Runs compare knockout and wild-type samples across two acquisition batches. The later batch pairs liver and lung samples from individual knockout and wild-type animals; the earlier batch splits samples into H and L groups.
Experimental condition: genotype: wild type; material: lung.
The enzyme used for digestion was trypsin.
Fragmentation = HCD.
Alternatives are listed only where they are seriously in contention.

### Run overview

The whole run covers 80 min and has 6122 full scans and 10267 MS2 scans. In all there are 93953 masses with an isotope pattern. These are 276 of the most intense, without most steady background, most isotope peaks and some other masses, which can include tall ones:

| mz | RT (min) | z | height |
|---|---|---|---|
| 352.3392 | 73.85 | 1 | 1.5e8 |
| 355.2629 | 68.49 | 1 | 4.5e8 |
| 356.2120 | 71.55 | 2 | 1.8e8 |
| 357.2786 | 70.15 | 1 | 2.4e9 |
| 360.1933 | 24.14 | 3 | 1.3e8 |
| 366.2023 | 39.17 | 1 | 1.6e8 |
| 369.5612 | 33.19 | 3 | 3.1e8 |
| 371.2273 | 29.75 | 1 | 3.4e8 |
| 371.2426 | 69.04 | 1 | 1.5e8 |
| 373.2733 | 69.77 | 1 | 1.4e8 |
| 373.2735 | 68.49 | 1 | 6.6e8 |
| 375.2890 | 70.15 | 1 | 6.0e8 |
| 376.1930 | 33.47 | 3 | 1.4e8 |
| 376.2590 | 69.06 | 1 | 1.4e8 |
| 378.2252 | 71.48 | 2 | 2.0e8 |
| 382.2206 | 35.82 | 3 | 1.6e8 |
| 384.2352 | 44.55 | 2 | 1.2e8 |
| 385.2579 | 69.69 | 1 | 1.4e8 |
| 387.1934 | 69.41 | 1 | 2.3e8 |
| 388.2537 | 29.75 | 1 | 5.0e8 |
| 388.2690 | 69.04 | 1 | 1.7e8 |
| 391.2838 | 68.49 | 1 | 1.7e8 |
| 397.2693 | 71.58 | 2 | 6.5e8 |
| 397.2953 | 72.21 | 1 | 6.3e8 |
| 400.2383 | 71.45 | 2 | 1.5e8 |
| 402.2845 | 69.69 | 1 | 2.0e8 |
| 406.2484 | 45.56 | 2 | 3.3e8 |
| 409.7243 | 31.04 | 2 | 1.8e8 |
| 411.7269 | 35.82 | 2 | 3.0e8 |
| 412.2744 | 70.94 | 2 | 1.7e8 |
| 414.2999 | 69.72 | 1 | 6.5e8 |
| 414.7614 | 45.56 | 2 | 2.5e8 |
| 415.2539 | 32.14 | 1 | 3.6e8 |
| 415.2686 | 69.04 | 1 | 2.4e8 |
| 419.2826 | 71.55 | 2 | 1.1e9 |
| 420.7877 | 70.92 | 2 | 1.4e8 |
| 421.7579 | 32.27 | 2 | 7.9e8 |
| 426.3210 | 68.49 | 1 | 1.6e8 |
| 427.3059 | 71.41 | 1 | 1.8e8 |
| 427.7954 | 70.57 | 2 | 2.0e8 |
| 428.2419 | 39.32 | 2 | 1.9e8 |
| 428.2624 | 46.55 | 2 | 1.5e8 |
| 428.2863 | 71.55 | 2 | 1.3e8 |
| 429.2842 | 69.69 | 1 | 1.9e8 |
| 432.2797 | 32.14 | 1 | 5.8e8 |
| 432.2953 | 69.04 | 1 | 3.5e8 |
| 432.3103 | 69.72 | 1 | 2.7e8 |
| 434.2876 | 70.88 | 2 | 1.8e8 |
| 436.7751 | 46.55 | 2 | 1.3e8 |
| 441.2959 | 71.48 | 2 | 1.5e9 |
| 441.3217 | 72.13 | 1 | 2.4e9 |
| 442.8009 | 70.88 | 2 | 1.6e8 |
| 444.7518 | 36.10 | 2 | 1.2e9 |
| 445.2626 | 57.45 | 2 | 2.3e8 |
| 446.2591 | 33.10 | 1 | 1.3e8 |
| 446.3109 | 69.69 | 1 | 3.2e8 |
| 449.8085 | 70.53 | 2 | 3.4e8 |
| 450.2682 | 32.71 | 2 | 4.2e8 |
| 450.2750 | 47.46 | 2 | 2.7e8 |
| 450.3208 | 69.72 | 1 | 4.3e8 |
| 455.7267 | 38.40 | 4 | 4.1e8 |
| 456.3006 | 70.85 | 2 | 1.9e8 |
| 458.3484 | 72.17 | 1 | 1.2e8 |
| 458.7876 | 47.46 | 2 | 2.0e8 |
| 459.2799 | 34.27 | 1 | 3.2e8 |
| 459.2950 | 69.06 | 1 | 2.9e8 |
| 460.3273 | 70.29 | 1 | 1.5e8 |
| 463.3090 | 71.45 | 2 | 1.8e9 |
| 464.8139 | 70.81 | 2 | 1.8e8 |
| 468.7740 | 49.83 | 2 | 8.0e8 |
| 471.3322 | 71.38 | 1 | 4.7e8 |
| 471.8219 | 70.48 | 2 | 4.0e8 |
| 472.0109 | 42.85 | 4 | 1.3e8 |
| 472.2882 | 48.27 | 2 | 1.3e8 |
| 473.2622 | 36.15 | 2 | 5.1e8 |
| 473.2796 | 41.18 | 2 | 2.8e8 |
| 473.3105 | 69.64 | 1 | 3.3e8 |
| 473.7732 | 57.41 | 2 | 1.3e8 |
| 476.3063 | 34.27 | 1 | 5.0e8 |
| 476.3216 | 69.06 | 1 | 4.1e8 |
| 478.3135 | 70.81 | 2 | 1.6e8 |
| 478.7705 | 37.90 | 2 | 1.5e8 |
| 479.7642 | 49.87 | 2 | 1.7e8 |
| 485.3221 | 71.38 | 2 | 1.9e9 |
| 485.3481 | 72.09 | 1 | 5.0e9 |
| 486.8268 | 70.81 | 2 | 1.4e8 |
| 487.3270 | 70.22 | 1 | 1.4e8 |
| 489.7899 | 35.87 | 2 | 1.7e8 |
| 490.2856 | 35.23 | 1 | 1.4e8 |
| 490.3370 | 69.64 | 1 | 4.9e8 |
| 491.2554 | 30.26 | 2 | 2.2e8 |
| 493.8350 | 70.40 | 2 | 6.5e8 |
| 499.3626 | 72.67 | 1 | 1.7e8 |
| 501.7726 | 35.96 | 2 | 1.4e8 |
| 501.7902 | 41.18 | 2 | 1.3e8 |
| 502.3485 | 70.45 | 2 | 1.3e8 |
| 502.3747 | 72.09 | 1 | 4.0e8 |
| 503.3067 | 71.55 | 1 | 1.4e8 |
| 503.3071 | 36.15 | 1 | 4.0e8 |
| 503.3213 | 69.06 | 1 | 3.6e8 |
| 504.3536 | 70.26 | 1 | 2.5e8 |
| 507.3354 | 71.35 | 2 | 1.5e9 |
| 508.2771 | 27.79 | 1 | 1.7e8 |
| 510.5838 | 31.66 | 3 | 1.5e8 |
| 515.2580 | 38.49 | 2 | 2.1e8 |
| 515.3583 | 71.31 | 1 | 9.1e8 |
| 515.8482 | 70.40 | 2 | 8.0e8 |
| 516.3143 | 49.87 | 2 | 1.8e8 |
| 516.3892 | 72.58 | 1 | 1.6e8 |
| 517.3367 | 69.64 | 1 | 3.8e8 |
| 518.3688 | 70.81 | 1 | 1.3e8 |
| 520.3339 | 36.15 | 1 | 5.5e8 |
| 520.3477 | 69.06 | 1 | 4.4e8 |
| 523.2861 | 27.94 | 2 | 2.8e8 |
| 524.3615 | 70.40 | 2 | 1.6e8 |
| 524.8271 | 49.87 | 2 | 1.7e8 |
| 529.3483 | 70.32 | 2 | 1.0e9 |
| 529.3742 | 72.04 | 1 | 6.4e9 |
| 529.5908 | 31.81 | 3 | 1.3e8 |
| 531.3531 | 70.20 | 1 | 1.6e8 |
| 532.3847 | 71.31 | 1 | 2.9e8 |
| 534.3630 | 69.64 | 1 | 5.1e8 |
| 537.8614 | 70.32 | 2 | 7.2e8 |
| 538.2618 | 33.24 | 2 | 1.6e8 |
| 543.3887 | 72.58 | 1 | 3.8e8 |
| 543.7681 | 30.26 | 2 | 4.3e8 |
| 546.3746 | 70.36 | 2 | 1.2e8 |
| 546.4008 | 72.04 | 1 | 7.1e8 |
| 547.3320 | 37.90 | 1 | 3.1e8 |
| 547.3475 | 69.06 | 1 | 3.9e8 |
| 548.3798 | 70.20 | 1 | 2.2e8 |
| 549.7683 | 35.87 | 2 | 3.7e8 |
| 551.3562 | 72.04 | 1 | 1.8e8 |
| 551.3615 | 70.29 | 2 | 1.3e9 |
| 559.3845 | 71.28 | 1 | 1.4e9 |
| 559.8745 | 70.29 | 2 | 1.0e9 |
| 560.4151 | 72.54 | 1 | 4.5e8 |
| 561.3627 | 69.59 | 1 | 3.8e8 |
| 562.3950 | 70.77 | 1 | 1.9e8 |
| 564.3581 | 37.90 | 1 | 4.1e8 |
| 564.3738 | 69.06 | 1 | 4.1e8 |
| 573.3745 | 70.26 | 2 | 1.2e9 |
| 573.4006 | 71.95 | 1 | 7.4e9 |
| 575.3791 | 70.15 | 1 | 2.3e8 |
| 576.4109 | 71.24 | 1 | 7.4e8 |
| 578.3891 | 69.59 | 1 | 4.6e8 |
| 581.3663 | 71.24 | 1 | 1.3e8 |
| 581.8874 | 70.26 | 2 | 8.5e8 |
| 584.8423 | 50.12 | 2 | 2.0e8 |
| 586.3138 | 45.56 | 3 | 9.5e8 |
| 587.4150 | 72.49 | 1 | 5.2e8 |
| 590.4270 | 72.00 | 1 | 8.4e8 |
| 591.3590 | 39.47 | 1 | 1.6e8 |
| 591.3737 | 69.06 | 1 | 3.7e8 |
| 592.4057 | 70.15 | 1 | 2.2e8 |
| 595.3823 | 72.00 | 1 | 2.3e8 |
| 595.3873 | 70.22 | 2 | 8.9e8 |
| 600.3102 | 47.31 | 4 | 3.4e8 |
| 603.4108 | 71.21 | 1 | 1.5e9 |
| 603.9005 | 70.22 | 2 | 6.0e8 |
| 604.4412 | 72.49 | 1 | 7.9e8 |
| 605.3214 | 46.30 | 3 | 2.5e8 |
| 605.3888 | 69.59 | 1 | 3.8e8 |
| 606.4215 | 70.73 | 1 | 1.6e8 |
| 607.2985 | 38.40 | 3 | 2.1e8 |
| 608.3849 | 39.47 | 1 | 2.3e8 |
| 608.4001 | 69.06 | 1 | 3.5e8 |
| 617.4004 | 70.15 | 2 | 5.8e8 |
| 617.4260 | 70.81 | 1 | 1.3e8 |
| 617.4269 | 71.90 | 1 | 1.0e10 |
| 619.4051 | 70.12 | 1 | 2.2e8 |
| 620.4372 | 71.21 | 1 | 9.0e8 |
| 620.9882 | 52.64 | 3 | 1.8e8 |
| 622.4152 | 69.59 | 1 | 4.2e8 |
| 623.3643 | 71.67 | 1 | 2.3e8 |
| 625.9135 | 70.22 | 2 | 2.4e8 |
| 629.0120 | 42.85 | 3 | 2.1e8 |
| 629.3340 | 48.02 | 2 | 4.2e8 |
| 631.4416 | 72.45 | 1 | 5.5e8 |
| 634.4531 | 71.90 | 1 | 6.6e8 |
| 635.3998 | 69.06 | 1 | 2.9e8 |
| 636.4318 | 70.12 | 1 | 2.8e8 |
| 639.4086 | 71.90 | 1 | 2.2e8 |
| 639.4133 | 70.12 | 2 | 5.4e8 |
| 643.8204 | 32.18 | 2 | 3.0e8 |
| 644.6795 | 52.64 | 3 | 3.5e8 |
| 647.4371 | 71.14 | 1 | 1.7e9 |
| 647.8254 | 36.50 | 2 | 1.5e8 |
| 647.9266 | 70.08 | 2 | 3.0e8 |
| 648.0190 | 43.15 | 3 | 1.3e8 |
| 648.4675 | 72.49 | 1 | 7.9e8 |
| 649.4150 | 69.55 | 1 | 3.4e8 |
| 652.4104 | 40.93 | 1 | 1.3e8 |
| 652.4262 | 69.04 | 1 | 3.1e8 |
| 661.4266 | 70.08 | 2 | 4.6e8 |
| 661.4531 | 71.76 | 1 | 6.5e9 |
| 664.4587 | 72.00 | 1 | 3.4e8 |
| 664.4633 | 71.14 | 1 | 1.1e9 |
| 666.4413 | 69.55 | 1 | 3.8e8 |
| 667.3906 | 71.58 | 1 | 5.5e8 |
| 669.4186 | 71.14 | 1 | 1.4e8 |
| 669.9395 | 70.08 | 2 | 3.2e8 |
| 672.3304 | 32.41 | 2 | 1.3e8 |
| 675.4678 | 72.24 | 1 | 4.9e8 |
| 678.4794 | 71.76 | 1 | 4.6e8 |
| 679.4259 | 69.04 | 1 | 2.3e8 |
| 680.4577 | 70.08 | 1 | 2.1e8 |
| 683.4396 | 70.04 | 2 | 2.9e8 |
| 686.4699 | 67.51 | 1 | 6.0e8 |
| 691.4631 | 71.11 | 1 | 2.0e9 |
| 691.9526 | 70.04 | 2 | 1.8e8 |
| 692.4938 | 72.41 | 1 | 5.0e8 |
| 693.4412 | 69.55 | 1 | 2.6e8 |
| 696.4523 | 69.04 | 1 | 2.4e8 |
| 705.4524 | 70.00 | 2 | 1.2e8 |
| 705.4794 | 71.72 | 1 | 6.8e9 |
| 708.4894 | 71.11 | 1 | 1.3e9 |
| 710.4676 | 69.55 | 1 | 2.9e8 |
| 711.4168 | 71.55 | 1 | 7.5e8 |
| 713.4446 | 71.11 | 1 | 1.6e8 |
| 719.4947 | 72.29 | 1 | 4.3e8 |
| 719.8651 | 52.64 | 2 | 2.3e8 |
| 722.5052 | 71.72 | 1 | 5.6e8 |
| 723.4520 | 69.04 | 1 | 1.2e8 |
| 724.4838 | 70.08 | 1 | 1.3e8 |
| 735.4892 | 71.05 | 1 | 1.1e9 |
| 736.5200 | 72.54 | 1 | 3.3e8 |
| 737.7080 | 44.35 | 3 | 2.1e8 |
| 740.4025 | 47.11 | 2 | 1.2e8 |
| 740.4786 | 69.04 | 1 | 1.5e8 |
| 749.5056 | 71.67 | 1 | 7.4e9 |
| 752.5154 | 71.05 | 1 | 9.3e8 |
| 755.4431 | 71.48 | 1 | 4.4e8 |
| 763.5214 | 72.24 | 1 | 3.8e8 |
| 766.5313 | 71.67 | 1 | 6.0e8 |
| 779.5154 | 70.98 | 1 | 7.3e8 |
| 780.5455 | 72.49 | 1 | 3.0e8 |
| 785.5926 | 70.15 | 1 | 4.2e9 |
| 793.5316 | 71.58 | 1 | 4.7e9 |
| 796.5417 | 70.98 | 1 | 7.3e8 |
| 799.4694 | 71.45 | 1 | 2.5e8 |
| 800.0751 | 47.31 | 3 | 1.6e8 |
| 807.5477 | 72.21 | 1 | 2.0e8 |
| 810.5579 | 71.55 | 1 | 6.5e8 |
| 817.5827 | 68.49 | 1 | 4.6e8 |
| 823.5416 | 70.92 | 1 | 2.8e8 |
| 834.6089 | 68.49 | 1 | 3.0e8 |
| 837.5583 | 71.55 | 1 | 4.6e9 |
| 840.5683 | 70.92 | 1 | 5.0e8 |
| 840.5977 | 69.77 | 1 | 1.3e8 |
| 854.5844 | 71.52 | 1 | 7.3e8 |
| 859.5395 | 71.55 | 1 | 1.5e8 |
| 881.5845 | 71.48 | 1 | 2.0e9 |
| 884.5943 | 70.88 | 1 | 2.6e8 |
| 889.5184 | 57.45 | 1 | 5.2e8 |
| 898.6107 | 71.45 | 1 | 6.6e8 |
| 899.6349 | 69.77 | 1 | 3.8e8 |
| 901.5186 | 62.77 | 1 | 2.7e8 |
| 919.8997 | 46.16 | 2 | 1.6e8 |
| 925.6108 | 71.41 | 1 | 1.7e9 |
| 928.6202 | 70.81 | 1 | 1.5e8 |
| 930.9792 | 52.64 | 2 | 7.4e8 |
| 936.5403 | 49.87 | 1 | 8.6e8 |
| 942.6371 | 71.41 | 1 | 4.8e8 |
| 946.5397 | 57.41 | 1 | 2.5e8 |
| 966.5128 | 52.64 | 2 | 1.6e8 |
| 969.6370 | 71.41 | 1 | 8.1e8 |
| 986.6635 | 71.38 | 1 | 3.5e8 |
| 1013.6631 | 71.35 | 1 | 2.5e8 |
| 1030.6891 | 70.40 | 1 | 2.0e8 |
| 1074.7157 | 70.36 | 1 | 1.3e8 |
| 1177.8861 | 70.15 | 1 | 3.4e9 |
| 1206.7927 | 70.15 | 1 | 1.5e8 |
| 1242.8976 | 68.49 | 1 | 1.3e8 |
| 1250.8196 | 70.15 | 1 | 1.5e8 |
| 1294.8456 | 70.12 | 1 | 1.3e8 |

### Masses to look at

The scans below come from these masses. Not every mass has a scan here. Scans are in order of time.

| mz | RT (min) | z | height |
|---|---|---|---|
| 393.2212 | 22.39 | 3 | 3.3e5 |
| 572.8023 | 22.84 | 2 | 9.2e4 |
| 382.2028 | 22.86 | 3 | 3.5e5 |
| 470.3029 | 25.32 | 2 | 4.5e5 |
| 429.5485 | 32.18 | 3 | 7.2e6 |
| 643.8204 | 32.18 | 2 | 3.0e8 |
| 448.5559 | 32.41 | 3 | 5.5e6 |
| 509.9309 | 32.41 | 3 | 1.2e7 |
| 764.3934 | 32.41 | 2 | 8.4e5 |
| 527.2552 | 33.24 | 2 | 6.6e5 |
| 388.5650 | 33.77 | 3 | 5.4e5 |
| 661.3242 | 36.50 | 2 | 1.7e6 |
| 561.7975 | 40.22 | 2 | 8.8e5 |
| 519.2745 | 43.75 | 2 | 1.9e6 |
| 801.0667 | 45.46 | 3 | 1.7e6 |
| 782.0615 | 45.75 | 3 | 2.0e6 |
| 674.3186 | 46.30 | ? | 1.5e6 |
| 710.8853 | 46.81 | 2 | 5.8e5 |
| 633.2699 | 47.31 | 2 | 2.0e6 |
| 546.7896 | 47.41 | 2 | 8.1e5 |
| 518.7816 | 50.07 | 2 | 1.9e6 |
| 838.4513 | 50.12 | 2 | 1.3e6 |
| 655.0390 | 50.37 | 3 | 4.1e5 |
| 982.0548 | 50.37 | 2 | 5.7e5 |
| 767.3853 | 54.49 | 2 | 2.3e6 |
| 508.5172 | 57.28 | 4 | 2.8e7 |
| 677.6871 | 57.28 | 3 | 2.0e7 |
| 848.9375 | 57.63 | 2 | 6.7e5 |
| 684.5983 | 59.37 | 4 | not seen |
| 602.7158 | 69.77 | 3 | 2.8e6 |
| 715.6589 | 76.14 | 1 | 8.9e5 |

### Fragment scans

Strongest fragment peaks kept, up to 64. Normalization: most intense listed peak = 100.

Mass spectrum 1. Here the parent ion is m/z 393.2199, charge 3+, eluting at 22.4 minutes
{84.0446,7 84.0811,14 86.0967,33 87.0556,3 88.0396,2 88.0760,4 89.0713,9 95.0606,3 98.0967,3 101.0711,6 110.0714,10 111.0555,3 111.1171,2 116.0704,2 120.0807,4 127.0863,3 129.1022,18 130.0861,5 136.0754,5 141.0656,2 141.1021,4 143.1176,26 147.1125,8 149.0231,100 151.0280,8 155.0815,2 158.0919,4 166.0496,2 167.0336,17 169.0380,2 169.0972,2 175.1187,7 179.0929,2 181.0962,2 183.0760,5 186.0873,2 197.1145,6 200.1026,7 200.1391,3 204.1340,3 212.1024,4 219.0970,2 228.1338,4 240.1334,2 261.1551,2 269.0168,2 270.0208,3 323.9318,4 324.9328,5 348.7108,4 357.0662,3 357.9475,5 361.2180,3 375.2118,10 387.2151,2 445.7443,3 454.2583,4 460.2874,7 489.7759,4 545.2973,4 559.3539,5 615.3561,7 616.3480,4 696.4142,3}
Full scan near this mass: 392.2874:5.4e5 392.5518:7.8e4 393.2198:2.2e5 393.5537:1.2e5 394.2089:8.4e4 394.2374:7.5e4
Match: AQAPNHVVVSR, 99%
Labelled peaks: 110.0714 immonium H, 200.1026 b2, 175.1187 y1, 460.2874 y4, 84.0446 immonium Q-17, 101.0711 immonium Q, 559.3539 y5, 183.0760 b2-17, 158.0919 y1-17, 348.7108 y6^2, 545.2973 y10-17^2, 454.2583 y8^2, 489.7759 y9^2, 696.4142 y6, 87.0556 immonium N, 445.7443 y8-17^2, 361.2180 y3, 387.2151 precursor-18^3

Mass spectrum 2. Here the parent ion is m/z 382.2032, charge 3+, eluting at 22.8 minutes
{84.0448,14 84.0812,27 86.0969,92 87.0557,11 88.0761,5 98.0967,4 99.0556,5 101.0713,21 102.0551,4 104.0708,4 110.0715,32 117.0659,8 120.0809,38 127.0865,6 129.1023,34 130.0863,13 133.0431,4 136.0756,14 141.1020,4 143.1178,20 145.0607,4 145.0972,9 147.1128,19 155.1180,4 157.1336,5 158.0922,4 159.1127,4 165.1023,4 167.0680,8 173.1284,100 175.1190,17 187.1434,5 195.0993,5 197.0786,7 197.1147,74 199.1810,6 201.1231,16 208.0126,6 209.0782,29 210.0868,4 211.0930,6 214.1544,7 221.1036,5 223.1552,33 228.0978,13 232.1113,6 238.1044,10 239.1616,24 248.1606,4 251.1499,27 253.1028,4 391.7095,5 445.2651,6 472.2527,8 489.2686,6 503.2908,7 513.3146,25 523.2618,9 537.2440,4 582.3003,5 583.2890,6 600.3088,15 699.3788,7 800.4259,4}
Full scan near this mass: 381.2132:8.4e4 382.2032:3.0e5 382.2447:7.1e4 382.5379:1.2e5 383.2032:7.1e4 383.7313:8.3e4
Match: SLGSTVQSHTK, 98%
Labelled peaks: 173.1284 a2, 86.0969 immonium L/I, 129.1023 y1-18, 110.0715 immonium H, 84.0812 immonium K-17, 101.0713 immonium Q, 147.1128 y1, 201.1231 b2, 600.3088 y5, 84.0448 immonium Q-17, 130.0863 y1-17, 472.2527 y4, 699.3788 y6, 583.2890 y5-17, 391.7095 y7-18^2, 582.3003 y5-18, 248.1606 y2, 800.4259 y7

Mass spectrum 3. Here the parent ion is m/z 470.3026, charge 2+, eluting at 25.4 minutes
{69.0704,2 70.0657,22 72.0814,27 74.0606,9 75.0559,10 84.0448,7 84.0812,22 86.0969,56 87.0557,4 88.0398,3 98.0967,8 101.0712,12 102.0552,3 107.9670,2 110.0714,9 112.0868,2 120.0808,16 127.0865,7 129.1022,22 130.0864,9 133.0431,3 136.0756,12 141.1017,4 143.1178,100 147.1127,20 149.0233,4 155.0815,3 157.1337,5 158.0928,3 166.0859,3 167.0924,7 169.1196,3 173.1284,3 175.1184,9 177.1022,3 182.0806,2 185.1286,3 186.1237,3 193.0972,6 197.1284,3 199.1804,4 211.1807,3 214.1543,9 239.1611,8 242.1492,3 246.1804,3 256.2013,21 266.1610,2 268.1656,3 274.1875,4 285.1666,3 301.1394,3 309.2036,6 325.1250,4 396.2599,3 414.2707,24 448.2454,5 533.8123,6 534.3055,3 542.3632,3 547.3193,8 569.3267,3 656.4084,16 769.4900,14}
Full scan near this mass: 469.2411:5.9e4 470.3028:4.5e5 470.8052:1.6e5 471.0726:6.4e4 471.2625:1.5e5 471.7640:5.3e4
Match: (+57.02)-ILNKPGLK, 90%
Labelled peaks: 143.1178 a1, 86.0969 immonium L/I, 414.2707 y4, 70.0657 immonium P, 129.1022 y1-18, 84.0812 immonium K-17, 256.2013 a2, 147.1127 y1, 656.4084 y6, 769.4900 y7, 130.0864 y1-17, 127.0865 internal PG-28, 87.0557 immonium N, 542.3632 y5, 396.2599 y4-18, 268.1656 internal PGL, 155.0815 internal PG

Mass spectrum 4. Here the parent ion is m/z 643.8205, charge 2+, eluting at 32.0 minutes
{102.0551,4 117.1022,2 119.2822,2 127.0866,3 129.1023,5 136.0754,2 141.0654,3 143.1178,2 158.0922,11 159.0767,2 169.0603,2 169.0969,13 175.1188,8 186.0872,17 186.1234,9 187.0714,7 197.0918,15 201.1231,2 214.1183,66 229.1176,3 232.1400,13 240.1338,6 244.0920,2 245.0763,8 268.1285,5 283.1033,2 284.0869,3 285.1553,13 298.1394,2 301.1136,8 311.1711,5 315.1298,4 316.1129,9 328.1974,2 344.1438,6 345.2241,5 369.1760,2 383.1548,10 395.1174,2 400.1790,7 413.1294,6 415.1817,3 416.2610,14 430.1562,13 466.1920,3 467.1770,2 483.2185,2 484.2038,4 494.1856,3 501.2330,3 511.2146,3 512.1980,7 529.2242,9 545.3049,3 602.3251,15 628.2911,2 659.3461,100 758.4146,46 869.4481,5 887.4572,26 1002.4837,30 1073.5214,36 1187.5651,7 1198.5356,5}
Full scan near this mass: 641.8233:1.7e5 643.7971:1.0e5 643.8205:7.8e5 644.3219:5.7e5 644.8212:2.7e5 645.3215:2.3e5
Match: VNADEVGGEALGR, 99%
Labelled peaks: 659.3461 y7, 214.1183 b2, 758.4146 y8, 1073.5214 y11, 1002.4837 y10, 887.4572 y9, 186.0872 internal NA, 197.0918 b2-17, 602.3251 y6, 416.2610 y4, 285.1553 b3, 232.1400 y2, 430.1562 internal NADE, 158.0922 y1-17, 383.1548 b4-17, 316.1129 internal ADE, 186.1234 a2, 529.2242 b5, 245.0763 internal DE, 175.1188 y1, 301.1136 internal NAD, 187.0714 internal AD, 1187.5651 y12, 400.1790 b4, 512.1980 b5-17, 344.1438 internal DEV, 869.4481 y9-18, 345.2241 y3, 268.1285 b3-17, 102.0551 immonium E, 315.1298 internal GGEA, 545.3049 y5, 501.2330 a5, 229.1176 internal EV, 415.1817 internal ADEV, 511.2146 b5-18, 201.1231 internal EV-28, 328.1974 y3-17, 159.0767 internal AD-28, 244.0920 internal GGE, 628.2911 b6

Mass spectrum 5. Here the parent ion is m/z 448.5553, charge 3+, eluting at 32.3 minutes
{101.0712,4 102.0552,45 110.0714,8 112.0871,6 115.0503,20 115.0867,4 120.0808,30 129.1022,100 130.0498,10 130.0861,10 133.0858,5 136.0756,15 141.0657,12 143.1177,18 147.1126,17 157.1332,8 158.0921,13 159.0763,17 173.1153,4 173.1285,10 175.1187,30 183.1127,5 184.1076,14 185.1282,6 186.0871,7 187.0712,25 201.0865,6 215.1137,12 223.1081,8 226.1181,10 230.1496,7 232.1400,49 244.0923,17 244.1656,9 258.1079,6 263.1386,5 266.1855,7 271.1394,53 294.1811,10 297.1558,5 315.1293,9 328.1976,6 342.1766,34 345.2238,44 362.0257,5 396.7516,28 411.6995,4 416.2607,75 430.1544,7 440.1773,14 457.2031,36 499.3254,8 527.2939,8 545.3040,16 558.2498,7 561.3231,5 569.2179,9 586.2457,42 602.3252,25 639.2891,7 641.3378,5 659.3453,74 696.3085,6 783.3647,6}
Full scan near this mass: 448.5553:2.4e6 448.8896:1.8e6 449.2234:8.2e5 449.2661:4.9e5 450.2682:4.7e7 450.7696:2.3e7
Against scan 4, this peptide measures about 57.02 Da heavier. Shared peaks include scan 4's y1, y2, y3, y4, y5, y6 and y7. Shifted by that mass: scan 4's b2 to 271.1394, b3 to 342.1766, b4 to 457.2031, b5 to 586.2457.
Match: (+57.02)-VNADEVGGEALGR, 75%
Labelled peaks: 129.1022 a1, 416.2607 y4, 659.3453 y7, 271.1394 b2, 232.1400 y2, 102.0552 immonium E, 345.2238 y3, 586.2457 b5, 457.2031 b4, 342.1766 b3, 175.1187 y1, 187.0712 internal AD, 602.3252 y6, 115.0503 internal GG, 244.0923 internal GGE, 159.0763 internal AD-28, 545.3040 y5, 440.1773 b4-17, 158.0921 y1-17, 215.1137 y2-17, 569.2179 b5-17, 315.1293 internal GGEA, 157.1332 internal AL-28, 527.2939 y5-18, 558.2498 a5, 186.0871 internal NA, 430.1544 internal NADE, 328.1976 y3-17, 201.0865 internal EA, 258.1079 internal GEA, 112.0871 immonium R-17, 185.1282 internal AL, 641.3378 y7-18, 173.1153 y3^2

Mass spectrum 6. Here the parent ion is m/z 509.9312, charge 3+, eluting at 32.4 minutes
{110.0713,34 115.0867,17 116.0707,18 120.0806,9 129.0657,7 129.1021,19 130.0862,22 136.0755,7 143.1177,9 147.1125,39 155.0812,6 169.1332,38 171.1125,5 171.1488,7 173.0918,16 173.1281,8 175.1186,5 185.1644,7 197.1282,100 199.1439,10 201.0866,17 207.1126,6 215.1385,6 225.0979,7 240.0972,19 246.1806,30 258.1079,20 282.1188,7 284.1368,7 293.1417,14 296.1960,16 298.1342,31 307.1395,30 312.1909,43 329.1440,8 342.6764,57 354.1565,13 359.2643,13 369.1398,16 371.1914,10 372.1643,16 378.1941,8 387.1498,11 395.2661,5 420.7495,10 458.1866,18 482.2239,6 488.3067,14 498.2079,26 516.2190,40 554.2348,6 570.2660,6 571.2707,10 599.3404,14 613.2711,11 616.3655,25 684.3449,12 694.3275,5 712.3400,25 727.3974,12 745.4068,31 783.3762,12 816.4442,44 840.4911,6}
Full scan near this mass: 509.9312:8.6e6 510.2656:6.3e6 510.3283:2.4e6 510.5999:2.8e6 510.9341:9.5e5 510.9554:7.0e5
Match: SFHSGPVAEQEIVK, 99%
Labelled peaks: 197.1282 internal PV, 816.4442 y7, 516.2190 b5, 147.1125 y1, 169.1332 internal PV-28, 110.0713 immonium H, 298.1342 b6-18^2, 745.4068 y6, 307.1395 b6^2, 246.1806 y2, 498.2079 b5-18, 616.3655 y5, 712.3400 b7, 130.0862 y1-17, 258.1079 internal EQ, 240.0972 internal EQ-18, 129.1021 y1-18, 458.1866 internal AEQE, 201.0866 internal AE, 173.0918 internal AE-28, 372.1643 b3, 369.1398 internal EQE-18, 599.3404 y5-17, 488.3067 y4, 359.2643 y3, 354.1565 b3-18, 684.3449 a7, 727.3974 y6-18, 783.3762 b8, 387.1498 internal EQE, 613.2711 b6, 371.1914 internal QEI, 120.0806 immonium F, 143.1177 internal VA-28, 329.1440 internal AEQ, 225.0979 internal HS, 282.1188 internal HSG, 207.1126 a2, 155.0812 internal GP, 171.1125 internal VA, 694.3275 b7-18

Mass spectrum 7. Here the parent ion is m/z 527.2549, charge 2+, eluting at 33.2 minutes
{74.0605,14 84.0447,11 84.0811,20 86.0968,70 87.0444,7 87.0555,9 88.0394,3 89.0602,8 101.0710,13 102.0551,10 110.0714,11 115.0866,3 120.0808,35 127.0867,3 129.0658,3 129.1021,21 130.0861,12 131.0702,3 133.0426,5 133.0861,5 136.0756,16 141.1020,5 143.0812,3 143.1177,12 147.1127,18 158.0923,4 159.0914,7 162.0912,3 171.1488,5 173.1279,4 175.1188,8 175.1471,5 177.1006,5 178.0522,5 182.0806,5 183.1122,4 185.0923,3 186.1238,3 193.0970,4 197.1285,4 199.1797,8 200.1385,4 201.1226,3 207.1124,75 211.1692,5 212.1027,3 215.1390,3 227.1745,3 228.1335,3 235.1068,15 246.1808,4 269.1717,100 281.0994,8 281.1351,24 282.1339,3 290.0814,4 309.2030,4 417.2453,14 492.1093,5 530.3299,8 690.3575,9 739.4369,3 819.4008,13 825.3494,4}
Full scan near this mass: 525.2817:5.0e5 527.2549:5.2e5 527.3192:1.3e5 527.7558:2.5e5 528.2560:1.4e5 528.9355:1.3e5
Match: SFEC(+57.02)IGNVK, 99%
Labelled peaks: 207.1124 a2, 86.0968 immonium L/I, 120.0808 immonium F, 129.1021 y1-18, 84.0811 immonium K-17, 147.1127 y1, 235.1068 b2, 417.2453 y4, 819.4008 y7, 130.0861 y1-17, 84.0447 immonium E-18, 102.0551 immonium E, 690.3575 y6, 87.0555 immonium N, 530.3299 y5, 133.0426 immonium C(cam), 246.1808 y2

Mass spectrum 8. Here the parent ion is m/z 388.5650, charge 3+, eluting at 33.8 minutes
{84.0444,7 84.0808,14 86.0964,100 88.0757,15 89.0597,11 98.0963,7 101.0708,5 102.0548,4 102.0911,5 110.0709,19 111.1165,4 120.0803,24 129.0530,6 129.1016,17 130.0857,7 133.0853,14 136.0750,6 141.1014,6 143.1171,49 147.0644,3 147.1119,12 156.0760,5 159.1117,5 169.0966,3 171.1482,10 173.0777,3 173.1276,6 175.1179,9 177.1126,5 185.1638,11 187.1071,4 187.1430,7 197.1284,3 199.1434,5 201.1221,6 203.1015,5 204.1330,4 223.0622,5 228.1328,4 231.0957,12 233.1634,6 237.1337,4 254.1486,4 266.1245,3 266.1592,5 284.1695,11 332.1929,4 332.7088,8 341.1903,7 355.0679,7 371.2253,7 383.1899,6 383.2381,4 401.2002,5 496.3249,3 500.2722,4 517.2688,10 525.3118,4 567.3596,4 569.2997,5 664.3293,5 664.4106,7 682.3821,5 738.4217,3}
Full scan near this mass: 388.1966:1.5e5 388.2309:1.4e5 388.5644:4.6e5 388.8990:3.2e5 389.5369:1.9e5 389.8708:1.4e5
Match: (+57.02)-LTEVPALVHK, 70%
Labelled peaks: 86.0964 immonium L/I, 143.1171 a1, 110.0709 immonium H, 129.1016 y1-18, 84.0808 immonium K-17, 231.0957 internal TE, 147.1119 y1, 284.1695 y2, 332.7088 y6^2, 130.0857 y1-17, 84.0444 immonium E-18, 664.4106 y6, 141.1014 internal PA-28, 383.1899 b3-18, 203.1015 internal TE-28, 266.1592 y2-18, 401.2002 b3, 237.1337 internal VH, 254.1486 b2-18, 102.0548 immonium E, 567.3596 y5, 500.2722 b4, 383.2381 y3, 197.1284 internal VP, 496.3249 y4, 169.0966 internal PA

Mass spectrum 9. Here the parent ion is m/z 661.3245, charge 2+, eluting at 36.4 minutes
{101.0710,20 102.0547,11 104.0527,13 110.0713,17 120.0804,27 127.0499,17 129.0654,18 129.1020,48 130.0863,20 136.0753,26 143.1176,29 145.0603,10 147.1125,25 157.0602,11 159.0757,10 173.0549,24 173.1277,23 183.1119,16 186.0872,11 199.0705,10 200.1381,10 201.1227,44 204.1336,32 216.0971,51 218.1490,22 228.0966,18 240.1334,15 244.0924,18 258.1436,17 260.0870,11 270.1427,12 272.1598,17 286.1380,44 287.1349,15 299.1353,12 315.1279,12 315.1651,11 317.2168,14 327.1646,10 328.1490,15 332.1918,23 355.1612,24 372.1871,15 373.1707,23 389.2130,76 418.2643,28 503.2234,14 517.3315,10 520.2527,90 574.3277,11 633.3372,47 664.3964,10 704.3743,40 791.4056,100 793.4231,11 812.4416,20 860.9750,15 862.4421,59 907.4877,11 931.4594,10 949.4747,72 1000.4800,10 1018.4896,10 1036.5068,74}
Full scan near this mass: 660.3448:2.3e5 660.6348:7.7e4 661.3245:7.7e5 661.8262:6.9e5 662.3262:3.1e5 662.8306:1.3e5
Match: GDLSSASAIMGNAK, 99%
Labelled peaks: 791.4056 y8, 520.2527 y5, 389.2130 y4, 1036.5068 y11, 949.4747 y10, 862.4421 y9, 129.1020 y1-18, 633.3372 y6, 201.1227 y2-17, 286.1380 b3, 704.3743 y7, 147.1125 y1, 173.0549 b2, 355.1612 b4-18, 373.1707 b4, 332.1918 y3, 218.1490 y2, 130.0863 y1-17, 272.1598 internal SAI, 258.1436 a3, 372.1871 y4-17, 503.2234 y5-17, 104.0527 immonium M, 186.0872 internal NA, 315.1651 y3-17, 159.0757 internal SA, 200.1381 y2-18, 145.0603 a2, 1018.4896 y11-18, 931.4594 y10-18

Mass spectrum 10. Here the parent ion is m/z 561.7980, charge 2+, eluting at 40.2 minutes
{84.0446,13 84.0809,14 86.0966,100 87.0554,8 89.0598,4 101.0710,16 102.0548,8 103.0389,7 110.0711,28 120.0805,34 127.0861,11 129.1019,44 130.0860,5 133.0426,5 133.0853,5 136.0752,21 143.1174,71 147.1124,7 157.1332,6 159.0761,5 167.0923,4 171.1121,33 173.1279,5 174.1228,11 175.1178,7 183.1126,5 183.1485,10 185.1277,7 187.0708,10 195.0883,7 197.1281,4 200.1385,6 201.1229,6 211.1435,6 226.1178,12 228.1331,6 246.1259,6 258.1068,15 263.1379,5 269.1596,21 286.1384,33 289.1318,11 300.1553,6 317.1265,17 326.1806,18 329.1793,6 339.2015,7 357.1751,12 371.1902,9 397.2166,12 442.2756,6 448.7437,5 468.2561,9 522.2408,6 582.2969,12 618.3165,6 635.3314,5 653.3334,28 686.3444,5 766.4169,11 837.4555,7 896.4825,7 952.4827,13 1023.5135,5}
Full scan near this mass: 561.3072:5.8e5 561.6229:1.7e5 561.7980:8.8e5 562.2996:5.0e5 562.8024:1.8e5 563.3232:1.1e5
Match: VADALANAAGHL, 99%
Labelled peaks: 86.0966 immonium L/I, 143.1174 a2, 171.1121 b2, 286.1384 b3, 653.3334 y7, 110.0711 immonium H, 269.1596 y2, 326.1806 y3, 258.1068 internal ADA, 952.4827 y10, 582.2969 y6, 357.1751 b4, 397.2166 y4, 766.4169 y8, 187.0708 internal AD, 371.1902 internal ADAL, 468.2561 y5, 87.0554 immonium N, 195.0883 internal GH, 185.1277 internal AL, 837.4555 y9, 300.1553 internal DAL, 157.1332 internal AL-28, 329.1793 a4, 1023.5135 y11, 159.0761 internal AD-28, 167.0923 internal GH-28

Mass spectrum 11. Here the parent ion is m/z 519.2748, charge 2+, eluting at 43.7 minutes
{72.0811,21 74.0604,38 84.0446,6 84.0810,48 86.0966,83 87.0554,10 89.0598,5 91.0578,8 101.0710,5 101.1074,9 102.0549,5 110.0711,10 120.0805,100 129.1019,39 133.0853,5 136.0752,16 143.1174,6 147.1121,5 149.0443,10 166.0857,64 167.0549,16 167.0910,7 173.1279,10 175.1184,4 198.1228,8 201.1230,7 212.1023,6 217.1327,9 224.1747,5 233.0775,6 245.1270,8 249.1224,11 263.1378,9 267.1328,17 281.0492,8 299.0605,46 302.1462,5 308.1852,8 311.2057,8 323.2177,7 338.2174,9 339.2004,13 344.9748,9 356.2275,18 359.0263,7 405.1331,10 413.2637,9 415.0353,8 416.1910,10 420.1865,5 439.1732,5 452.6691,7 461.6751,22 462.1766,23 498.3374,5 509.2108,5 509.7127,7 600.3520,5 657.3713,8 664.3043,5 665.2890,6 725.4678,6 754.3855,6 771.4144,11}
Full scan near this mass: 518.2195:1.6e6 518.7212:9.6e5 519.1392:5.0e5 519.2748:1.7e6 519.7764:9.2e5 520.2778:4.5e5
Match: KLNPFGNTF, 99%
Labelled peaks: 120.0805 immonium F, 86.0966 immonium L/I, 166.0857 y1, 84.0810 immonium K-17, 74.0604 immonium T, 356.2275 b3, 267.1328 y2, 339.2004 b3-17, 249.1224 y2-18, 771.4144 b7, 87.0554 immonium N, 416.1910 internal NPFG, 101.1074 a1, 217.1327 internal PF-28, 338.2174 b3-18, 245.1270 internal PF, 657.3713 b6, 167.0910 y1 M+1, 754.3855 b7-17, 665.2890 y6-17, 212.1023 internal NP, 600.3520 b5, 664.3043 y6-18, 224.1747 b2-18, 420.1865 y4-18

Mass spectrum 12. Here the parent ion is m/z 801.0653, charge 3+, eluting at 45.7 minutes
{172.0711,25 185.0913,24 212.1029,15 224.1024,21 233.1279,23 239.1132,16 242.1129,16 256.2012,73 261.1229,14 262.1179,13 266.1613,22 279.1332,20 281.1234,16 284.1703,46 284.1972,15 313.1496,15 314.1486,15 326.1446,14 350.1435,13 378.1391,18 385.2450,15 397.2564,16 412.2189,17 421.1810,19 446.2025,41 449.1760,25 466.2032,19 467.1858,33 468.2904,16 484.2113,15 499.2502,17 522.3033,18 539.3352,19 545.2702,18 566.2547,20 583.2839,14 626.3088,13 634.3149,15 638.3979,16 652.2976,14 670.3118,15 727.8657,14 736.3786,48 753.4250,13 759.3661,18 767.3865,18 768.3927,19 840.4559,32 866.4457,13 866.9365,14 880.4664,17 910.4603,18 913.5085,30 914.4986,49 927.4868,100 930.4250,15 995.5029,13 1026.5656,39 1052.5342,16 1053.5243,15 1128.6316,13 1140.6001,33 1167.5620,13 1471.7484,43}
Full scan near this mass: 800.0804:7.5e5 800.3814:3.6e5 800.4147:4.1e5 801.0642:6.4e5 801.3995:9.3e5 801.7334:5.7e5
Match: (+57.02)-GGPGSAVSPYPSFNVSSDVAALHK, 75%
Labelled peaks: 927.4868 y9, 736.3786 y14^2, 284.1703 y2, 1471.7484 y14, 446.2025 internal PSFN, 1026.5656 y10, 1140.6001 y11, 840.4559 y8, 172.0711 b2, 185.0913 internal SP, 233.1279 internal PY-28, 266.1613 y2-18, 224.1024 internal PGS-18, 466.2032 b6-18, 539.3352 y5, 910.4603 y9-17, 522.3033 y5-17, 545.2702 internal PSFNV, 499.2502 internal PGSAVS, 412.2189 y8-17^2, 468.2904 y4, 638.3979 y6, 242.1129 internal PGS, 397.2564 y3, 670.3118 b8, 212.1029 internal GPG, 930.4250 b10, 313.1496 internal PGSA, 484.2113 b6, 583.2839 b7, 326.1446 b4, 261.1229 internal PY, 652.2976 b8-18, 727.8657 y14-17^2, 753.4250 y7, 866.4457 y16^2, 262.1179 internal FN

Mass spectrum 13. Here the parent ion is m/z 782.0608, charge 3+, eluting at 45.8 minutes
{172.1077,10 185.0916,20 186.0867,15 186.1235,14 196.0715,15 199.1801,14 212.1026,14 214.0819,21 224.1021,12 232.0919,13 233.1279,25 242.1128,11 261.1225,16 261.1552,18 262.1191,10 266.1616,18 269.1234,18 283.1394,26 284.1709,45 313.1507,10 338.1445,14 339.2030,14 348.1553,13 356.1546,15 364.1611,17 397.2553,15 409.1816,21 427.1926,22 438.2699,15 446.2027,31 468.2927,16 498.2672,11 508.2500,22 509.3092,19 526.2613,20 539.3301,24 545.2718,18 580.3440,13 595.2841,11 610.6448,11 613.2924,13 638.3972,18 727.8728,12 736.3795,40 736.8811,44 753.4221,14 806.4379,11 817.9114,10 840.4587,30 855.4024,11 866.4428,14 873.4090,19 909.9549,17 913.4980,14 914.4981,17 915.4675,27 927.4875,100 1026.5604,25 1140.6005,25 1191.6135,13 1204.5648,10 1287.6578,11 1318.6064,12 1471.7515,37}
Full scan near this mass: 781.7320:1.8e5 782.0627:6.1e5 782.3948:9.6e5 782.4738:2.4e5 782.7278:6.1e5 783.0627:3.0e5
Match: GGPGSAVSPYPSFNVSSDVAALHK, 99%
Labelled peaks: 927.4875 y9, 284.1709 y2, 736.8811 y14^2 M+1, 736.3795 y14^2, 1471.7515 y14, 446.2027 internal PSFN, 840.4587 y8, 1140.6005 y11, 233.1279 internal PY-28, 1026.5604 y10, 539.3301 y5, 427.1926 b6, 508.2500 b7-18, 409.1816 b6-18, 185.0916 internal SP, 526.2613 b7, 873.4090 b10, 269.1234 b4, 266.1616 y2-18, 545.2718 internal PSFNV, 638.3972 y6, 909.9549 y17^2, 468.2927 y4, 261.1225 internal PY, 397.2553 y3, 356.1546 b5, 212.1026 b3, 866.4428 y16^2, 753.4221 y7, 338.1445 b5-18, 348.1553 internal SPY, 613.2924 b8, 727.8728 y14-17^2, 1318.6064 b14, 224.1021 internal PGS-18, 595.2841 b8-18, 242.1128 internal PGS, 1287.6578 y12, 855.4024 b10-18, 498.2672 a7, 313.1507 internal PGSA, 262.1191 internal FN, 1204.5648 b13, 817.9114 y15^2

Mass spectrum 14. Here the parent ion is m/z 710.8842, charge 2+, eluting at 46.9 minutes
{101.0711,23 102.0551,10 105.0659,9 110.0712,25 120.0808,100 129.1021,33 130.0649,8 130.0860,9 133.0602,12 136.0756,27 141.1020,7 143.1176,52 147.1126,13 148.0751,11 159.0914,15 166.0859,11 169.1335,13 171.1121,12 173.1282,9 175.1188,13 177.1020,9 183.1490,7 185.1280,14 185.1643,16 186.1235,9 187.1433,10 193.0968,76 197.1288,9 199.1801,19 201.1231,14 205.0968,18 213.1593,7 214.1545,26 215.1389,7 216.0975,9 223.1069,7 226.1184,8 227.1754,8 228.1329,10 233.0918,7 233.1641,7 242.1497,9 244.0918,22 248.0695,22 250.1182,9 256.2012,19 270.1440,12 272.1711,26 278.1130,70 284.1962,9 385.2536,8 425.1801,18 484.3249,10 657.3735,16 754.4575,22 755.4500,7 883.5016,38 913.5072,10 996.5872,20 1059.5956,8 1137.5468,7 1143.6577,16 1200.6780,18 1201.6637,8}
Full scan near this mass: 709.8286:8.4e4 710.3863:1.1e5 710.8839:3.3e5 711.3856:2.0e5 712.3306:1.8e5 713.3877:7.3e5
Match: (+57.02)-YGFIEGNVVIPR, 85%
Labelled peaks: 120.0808 immonium F, 193.0968 a1, 278.1130 b2, 883.5016 y8, 136.0756 immonium Y, 272.1711 y2, 754.4575 y7, 996.5872 y9, 1200.6780 y11, 205.0968 internal GF, 425.1801 b3, 185.1643 internal VI-28, 1143.6577 y10, 175.1188 y1, 484.3249 y4, 102.0551 immonium E, 250.1182 a2, 177.1020 internal GF-28, 385.2536 y3, 213.1593 internal VI

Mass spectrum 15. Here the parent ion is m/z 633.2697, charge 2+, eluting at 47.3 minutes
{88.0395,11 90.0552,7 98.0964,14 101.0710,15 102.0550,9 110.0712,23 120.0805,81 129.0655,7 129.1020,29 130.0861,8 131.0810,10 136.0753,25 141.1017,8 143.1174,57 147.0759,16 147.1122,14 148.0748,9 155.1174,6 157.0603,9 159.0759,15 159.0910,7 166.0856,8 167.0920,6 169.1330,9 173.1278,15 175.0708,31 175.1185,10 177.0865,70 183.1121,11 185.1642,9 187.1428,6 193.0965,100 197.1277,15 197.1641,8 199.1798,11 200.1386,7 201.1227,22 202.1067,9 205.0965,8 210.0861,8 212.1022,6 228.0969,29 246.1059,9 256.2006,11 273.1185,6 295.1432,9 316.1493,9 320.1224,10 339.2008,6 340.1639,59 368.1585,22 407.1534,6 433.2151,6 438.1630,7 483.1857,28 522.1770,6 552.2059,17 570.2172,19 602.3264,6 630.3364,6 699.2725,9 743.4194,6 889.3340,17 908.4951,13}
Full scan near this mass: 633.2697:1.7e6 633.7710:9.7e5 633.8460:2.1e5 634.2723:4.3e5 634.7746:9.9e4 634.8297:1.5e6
Match: (+57.02)-YFDSFGDLSSA, 75%
Labelled peaks: 193.0965 a1, 120.0805 immonium F, 177.0865 y2, 340.1639 a2, 175.0708 internal SS, 483.1857 b3, 136.0753 immonium Y, 368.1585 b2, 201.1227 internal LS, 570.2172 b4, 889.3340 b7, 552.2059 b4-18, 147.0759 internal SS-28, 173.1278 internal LS-28, 159.0759 y2-18, 183.1121 internal LS-18, 88.0395 immonium D, 320.1224 internal FGD, 316.1493 internal DLS, 699.2725 b5-18, 157.0603 internal SS-18, 246.1059 y3-18, 205.0965 internal FG, 90.0552 y1, 407.1534 internal DSFG

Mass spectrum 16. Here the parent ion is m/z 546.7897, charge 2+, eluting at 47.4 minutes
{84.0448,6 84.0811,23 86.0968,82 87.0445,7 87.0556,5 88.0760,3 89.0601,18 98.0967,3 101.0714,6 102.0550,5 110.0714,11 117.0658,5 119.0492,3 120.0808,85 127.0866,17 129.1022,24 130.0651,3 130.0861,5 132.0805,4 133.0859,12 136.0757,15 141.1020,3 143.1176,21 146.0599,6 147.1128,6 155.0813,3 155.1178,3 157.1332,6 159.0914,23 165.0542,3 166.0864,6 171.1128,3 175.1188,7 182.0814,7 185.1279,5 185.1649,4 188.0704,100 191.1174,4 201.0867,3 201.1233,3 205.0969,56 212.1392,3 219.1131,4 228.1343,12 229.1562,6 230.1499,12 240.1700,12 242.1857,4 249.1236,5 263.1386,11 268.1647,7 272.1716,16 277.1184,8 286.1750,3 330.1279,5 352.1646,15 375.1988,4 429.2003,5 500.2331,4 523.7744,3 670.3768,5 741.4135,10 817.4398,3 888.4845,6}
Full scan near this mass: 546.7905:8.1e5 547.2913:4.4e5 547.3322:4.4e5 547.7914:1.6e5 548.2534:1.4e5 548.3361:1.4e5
Match: LKAEEVAFW, 95%
Labelled peaks: 120.0808 immonium F, 86.0968 immonium L/I, 205.0969 y1, 159.0914 immonium W, 84.0811 immonium K-17, 352.1646 y2, 741.4135 b7, 84.0448 immonium E-18, 888.4845 b8, 429.2003 internal AEEV, 102.0550 immonium E, 330.1279 internal AEE, 670.3768 b6, 242.1857 b2

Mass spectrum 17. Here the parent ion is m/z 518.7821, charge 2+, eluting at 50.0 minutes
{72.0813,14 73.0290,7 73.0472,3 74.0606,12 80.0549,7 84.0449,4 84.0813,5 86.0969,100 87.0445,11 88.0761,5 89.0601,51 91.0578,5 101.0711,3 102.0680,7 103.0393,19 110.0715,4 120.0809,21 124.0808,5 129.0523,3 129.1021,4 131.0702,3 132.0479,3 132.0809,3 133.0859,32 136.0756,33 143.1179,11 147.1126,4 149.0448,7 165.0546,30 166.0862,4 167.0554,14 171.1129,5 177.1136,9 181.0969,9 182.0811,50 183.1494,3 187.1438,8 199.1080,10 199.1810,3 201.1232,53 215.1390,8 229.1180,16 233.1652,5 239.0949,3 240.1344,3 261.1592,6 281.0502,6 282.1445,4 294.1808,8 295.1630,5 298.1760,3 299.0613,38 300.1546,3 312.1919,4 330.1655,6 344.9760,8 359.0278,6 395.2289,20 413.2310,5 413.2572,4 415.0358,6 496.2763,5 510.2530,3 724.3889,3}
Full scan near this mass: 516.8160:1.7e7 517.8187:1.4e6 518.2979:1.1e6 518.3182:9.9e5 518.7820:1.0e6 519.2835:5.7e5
Match: DITPTLTLY, 30%
Labelled peaks: 86.0969 immonium L/I, 201.1232 a2, 182.0811 y1, 136.0756 immonium Y, 229.1180 b2, 74.0606 immonium T, 294.1808 internal ITP-18, 330.1655 b3, 295.1630 y2, 312.1919 internal ITP, 282.1445 internal TPT-18, 724.3889 b7-18, 300.1546 internal TPT, 510.2530 b5-18

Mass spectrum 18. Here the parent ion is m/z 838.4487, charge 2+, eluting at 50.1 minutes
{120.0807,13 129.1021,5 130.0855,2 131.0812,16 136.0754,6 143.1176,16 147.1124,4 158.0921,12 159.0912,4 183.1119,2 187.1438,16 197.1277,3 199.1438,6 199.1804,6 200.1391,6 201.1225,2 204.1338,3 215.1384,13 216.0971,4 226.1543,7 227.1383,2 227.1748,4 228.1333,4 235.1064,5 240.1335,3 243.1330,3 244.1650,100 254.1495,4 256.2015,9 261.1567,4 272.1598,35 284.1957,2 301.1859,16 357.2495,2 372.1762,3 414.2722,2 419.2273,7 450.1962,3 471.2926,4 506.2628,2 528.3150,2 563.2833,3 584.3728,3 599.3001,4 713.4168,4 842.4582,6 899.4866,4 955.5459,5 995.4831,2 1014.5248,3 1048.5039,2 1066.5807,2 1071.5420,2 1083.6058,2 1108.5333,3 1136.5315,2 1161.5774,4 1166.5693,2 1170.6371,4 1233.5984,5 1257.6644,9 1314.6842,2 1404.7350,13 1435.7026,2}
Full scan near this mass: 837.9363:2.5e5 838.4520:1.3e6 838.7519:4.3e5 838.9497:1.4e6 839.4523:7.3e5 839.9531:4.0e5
Match: (+57.02)-TLFSSQIEELNLPK, 65%
Labelled peaks: 244.1650 y2, 272.1598 b2, 131.0812 a1, 1404.7350 y12, 215.1384 internal IE-28, 120.0807 immonium F, 1257.6644 y11, 226.1543 y2-18, 419.2273 b3, 200.1391 internal LN-28, 842.4582 y7, 955.5459 y8, 129.1021 y1-18, 235.1064 internal FS, 216.0971 internal SQ, 261.1567 internal LF, 1170.6371 y10, 147.1124 y1, 471.2926 y4, 228.1333 internal LN, 713.4168 y6, 254.1495 b2-18, 584.3728 y5, 450.1962 internal FSSQ, 243.1330 internal IE, 372.1762 internal IEE, 357.2495 y3, 1066.5807 y9-17, 1083.6058 y9, 227.1383 y2-17, 506.2628 b4, 130.0855 y1-17

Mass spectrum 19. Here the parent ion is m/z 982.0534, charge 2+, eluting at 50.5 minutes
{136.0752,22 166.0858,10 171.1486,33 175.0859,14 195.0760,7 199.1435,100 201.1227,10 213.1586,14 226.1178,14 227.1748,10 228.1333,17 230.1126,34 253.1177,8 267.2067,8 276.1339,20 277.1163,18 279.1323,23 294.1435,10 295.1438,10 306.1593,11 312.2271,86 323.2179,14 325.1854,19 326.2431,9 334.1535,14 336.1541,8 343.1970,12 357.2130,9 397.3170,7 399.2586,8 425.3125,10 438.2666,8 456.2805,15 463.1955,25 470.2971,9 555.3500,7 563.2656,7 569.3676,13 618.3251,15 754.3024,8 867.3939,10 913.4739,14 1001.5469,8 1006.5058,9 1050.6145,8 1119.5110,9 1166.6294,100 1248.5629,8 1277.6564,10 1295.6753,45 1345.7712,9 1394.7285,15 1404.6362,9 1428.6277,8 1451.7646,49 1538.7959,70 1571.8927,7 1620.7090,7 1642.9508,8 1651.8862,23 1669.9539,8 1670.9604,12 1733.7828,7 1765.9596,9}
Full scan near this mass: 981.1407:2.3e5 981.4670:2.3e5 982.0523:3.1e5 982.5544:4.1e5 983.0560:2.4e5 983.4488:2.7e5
Match: VVLLSGVEPRPPTPQVQF, 99%
Labelled peaks: 1166.6294 y10, 199.1435 b2, 312.2271 b3, 1538.7959 y14, 1451.7646 y13, 1295.6753 y11, 171.1486 a2, 1651.8862 y15, 276.1339 y2-18, 325.1854 internal PQV, 277.1163 y2-17, 228.1333 internal QV, 1394.7285 y12, 618.3251 y5, 913.4739 y8, 213.1586 internal VL, 226.1178 internal PQ, 569.3676 b6, 1670.9604 b16 M+1, 425.3125 b4, 201.1227 internal LS, 1277.6564 y11-18, 227.1748 internal LL, 294.1435 y2, 166.0858 y1, 1345.7712 b13, 326.2431 internal VLL, 357.2130 internal LSGV, 1669.9539 b16, 1050.6145 b10, 397.3170 a4

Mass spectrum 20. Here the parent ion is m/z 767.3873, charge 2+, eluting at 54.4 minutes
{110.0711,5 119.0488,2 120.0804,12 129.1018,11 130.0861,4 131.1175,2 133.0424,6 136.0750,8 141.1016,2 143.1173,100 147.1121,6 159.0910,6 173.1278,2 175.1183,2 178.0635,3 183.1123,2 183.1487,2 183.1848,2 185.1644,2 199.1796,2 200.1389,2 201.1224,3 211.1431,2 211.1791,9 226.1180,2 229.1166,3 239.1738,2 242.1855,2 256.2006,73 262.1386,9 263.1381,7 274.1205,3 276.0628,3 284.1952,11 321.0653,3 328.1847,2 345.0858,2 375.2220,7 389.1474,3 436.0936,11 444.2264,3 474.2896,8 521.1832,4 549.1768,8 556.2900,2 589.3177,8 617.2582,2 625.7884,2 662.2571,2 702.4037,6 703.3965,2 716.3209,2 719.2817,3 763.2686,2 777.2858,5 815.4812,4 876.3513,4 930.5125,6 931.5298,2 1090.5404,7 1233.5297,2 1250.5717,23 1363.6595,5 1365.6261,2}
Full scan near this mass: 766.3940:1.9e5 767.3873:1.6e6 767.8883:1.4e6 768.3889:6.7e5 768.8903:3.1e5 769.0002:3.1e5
Match: (+57.02)-LIC(+57.02)C(+57.02)DILDVLDK, 85%
Labelled peaks: 143.1173 a1, 256.2006 a2, 1250.5717 y10, 436.0936 internal C(+57.02)C(+57.02)D, 284.1952 b2, 129.1018 y1-18, 262.1386 y2, 549.1768 internal IC(+57.02)C(+57.02)D, 474.2896 y4, 589.3177 y5, 1090.5404 y9, 375.2220 y3, 702.4037 y6, 930.5125 y8, 147.1121 y1, 133.0424 immonium C(cam), 1363.6595 y11, 130.0861 y1-17, 815.4812 y7, 444.2264 b3, 321.0653 internal C(+57.02)C(+57.02), 201.1224 internal DI-28, 229.1166 internal DI, 274.1205 internal IC(+57.02), 389.1474 internal C(+57.02)DI, 719.2817 b5, 276.0628 internal C(+57.02)D, 625.7884 y10^2, 328.1847 internal LDV

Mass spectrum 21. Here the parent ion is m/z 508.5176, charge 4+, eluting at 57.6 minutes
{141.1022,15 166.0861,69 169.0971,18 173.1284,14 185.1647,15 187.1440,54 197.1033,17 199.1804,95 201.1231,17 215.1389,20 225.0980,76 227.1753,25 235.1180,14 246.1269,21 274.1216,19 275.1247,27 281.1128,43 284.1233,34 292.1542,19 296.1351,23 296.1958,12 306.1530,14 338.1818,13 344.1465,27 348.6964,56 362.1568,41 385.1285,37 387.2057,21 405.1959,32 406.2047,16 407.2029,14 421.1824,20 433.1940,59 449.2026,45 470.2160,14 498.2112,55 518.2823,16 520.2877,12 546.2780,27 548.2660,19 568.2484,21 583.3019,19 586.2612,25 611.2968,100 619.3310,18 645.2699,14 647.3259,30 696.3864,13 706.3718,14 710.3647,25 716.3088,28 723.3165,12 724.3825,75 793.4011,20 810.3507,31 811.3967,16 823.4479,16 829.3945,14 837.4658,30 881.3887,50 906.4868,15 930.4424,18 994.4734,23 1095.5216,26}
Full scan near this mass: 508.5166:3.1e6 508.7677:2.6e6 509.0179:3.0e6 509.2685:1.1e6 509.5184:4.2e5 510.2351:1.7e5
Match: LLSHC(+57.02)LLVTLASHHPADF, 99%
Labelled peaks: 611.2968 b5, 199.1804 a2, 724.3825 b6, 166.0861 y1, 433.1940 internal ASHH, 498.2112 internal LSHC(+57.02), 881.3887 y8, 449.2026 y4, 281.1128 y2, 362.1568 internal SHH, 385.1285 internal SHC(+57.02), 284.1233 internal PAD, 810.3507 y7, 837.4658 b7, 344.1465 internal SHH-18, 1095.5216 y10, 227.1753 b2, 586.2612 y5, 296.1351 internal ASH, 994.4734 y9, 387.2057 internal C(+57.02)LL, 568.2484 y5-18, 421.1824 internal HPAD, 548.2660 y10^2, 583.3019 a5, 306.1530 b5^2, 706.3718 b6-18, 696.3864 a6, 338.1818 internal LSH, 723.3165 y6, 296.1958 b3-18

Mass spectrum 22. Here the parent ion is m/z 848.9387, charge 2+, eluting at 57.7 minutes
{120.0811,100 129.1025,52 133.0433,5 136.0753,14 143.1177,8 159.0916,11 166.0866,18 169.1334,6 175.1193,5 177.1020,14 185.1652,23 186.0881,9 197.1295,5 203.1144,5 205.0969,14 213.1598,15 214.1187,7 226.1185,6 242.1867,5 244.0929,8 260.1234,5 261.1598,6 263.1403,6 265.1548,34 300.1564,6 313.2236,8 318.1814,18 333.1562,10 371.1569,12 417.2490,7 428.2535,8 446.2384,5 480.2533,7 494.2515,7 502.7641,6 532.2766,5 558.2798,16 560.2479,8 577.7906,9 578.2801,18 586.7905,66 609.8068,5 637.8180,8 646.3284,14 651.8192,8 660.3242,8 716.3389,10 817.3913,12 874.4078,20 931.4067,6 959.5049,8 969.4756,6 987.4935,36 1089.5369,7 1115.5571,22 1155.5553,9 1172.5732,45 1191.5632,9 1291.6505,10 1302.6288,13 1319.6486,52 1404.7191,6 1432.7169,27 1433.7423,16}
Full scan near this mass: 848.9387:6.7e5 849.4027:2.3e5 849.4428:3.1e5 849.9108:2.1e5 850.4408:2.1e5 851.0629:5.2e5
Match: KLADQC(+57.02)TGLQGFLVF, 99%
Labelled peaks: 120.0811 immonium F, 586.7905 b11^2, 1319.6486 b12, 1172.5732 b11, 987.4935 b9, 265.1548 y2, 1432.7169 b13, 185.1652 internal LV-28, 1115.5571 b10, 874.4078 b8, 318.1814 internal GFL, 578.2801 b11-17^2, 166.0866 y1, 558.2798 b10^2, 213.1598 internal LV, 205.0969 internal GF, 177.1020 internal GF-28, 817.3913 b7, 1291.6505 a12, 716.3389 b6, 333.1562 internal QGF, 1155.5553 b11-17, 186.0881 internal QG, 577.7906 b11-18^2, 313.2236 b3, 959.5049 a9, 428.2535 b4, 660.3242 b12^2, 244.0929 internal DQ, 417.2490 internal GFLV, 494.2515 b9^2, 969.4756 b9-18, 300.1564 internal LAD, 261.1598 internal FL, 242.1867 b2, 133.0433 immonium C(cam), 446.2384 internal LQGF

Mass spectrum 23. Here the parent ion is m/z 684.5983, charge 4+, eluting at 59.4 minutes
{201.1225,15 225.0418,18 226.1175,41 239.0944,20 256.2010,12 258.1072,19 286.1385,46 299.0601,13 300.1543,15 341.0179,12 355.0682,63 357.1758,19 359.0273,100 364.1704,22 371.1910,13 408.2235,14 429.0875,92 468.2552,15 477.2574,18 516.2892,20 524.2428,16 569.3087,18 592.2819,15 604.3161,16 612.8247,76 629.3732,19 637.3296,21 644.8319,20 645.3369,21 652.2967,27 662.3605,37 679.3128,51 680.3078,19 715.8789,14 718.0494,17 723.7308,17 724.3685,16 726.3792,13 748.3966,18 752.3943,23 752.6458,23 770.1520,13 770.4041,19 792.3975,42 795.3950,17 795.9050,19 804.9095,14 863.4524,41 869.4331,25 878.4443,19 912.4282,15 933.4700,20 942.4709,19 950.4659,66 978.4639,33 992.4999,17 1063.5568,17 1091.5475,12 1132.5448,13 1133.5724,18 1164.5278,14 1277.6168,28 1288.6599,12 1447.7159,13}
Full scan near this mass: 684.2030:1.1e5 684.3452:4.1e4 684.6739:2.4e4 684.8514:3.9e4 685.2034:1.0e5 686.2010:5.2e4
Match: VADALANAAGHLDDLPGALSALSDLHAH, 90%
Labelled peaks: 950.4659 y9, 679.3128 y6, 286.1385 b3, 792.3975 y7, 226.1175 internal PGA, 364.1704 y3, 637.3296 b7-18, 645.3369 y13^2 M+1, 644.8319 y13^2, 258.1072 internal ADA, 357.1758 b4, 477.2574 y4, 1133.5724 y23^2, 1063.5568 y10, 724.3685 b15^2, 592.2819 y5, 300.1543 internal DAL, 726.3792 b8, 371.1910 internal ADAL, 1447.7159 b15, 1288.6599 y13

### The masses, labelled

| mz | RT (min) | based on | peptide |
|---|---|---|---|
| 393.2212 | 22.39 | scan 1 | AQAPNHVVVSR |
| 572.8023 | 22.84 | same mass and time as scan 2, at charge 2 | SLGSTVQSHTK |
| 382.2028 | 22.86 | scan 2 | SLGSTVQSHTK |
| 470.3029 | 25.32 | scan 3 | (+57.02)-ILNKPGLK |
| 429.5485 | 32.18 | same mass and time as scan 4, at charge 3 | VNADEVGGEALGR |
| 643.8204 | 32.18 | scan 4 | VNADEVGGEALGR |
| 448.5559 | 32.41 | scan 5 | (+57.02)-VNADEVGGEALGR (uncertain) |
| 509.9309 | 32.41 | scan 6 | SFHSGPVAEQEIVK |
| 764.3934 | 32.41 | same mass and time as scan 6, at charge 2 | SFHSGPVAEQEIVK |
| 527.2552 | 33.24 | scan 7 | SFEC(+57.02)IGNVK |
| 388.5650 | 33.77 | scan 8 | (+57.02)-LTEVPALVHK (uncertain) |
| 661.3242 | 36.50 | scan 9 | GDLSSASAIMGNAK |
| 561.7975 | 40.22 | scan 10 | VADALANAAGHL |
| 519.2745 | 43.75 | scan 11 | KLNPFGNTF |
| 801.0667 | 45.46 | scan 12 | (+57.02)-GGPGSAVSPYPSFNVSSDVAALHK (uncertain) |
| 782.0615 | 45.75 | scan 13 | GGPGSAVSPYPSFNVSSDVAALHK |
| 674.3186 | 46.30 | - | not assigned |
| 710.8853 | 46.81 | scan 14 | (+57.02)-YGFIEGNVVIPR |
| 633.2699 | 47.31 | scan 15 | (+57.02)-YFDSFGDLSSA (uncertain) |
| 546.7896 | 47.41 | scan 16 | LKAEEVAFW |
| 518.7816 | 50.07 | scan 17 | DITPTLTLY (only a guess) |
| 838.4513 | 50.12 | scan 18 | (+57.02)-TLFSSQIEELNLPK (uncertain) |
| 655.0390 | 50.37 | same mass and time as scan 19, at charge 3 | VVLLSGVEPRPPTPQVQF |
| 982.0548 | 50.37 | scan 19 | VVLLSGVEPRPPTPQVQF |
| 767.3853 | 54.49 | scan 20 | (+57.02)-LIC(+57.02)C(+57.02)DILDVLDK |
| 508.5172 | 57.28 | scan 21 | LLSHC(+57.02)LLVTLASHHPADF |
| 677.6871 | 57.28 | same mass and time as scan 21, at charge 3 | LLSHC(+57.02)LLVTLASHHPADF |
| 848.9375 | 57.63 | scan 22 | KLADQC(+57.02)TGLQGFLVF |
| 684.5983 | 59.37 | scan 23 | VADALANAAGHLDDLPGALSALSDLHAH |
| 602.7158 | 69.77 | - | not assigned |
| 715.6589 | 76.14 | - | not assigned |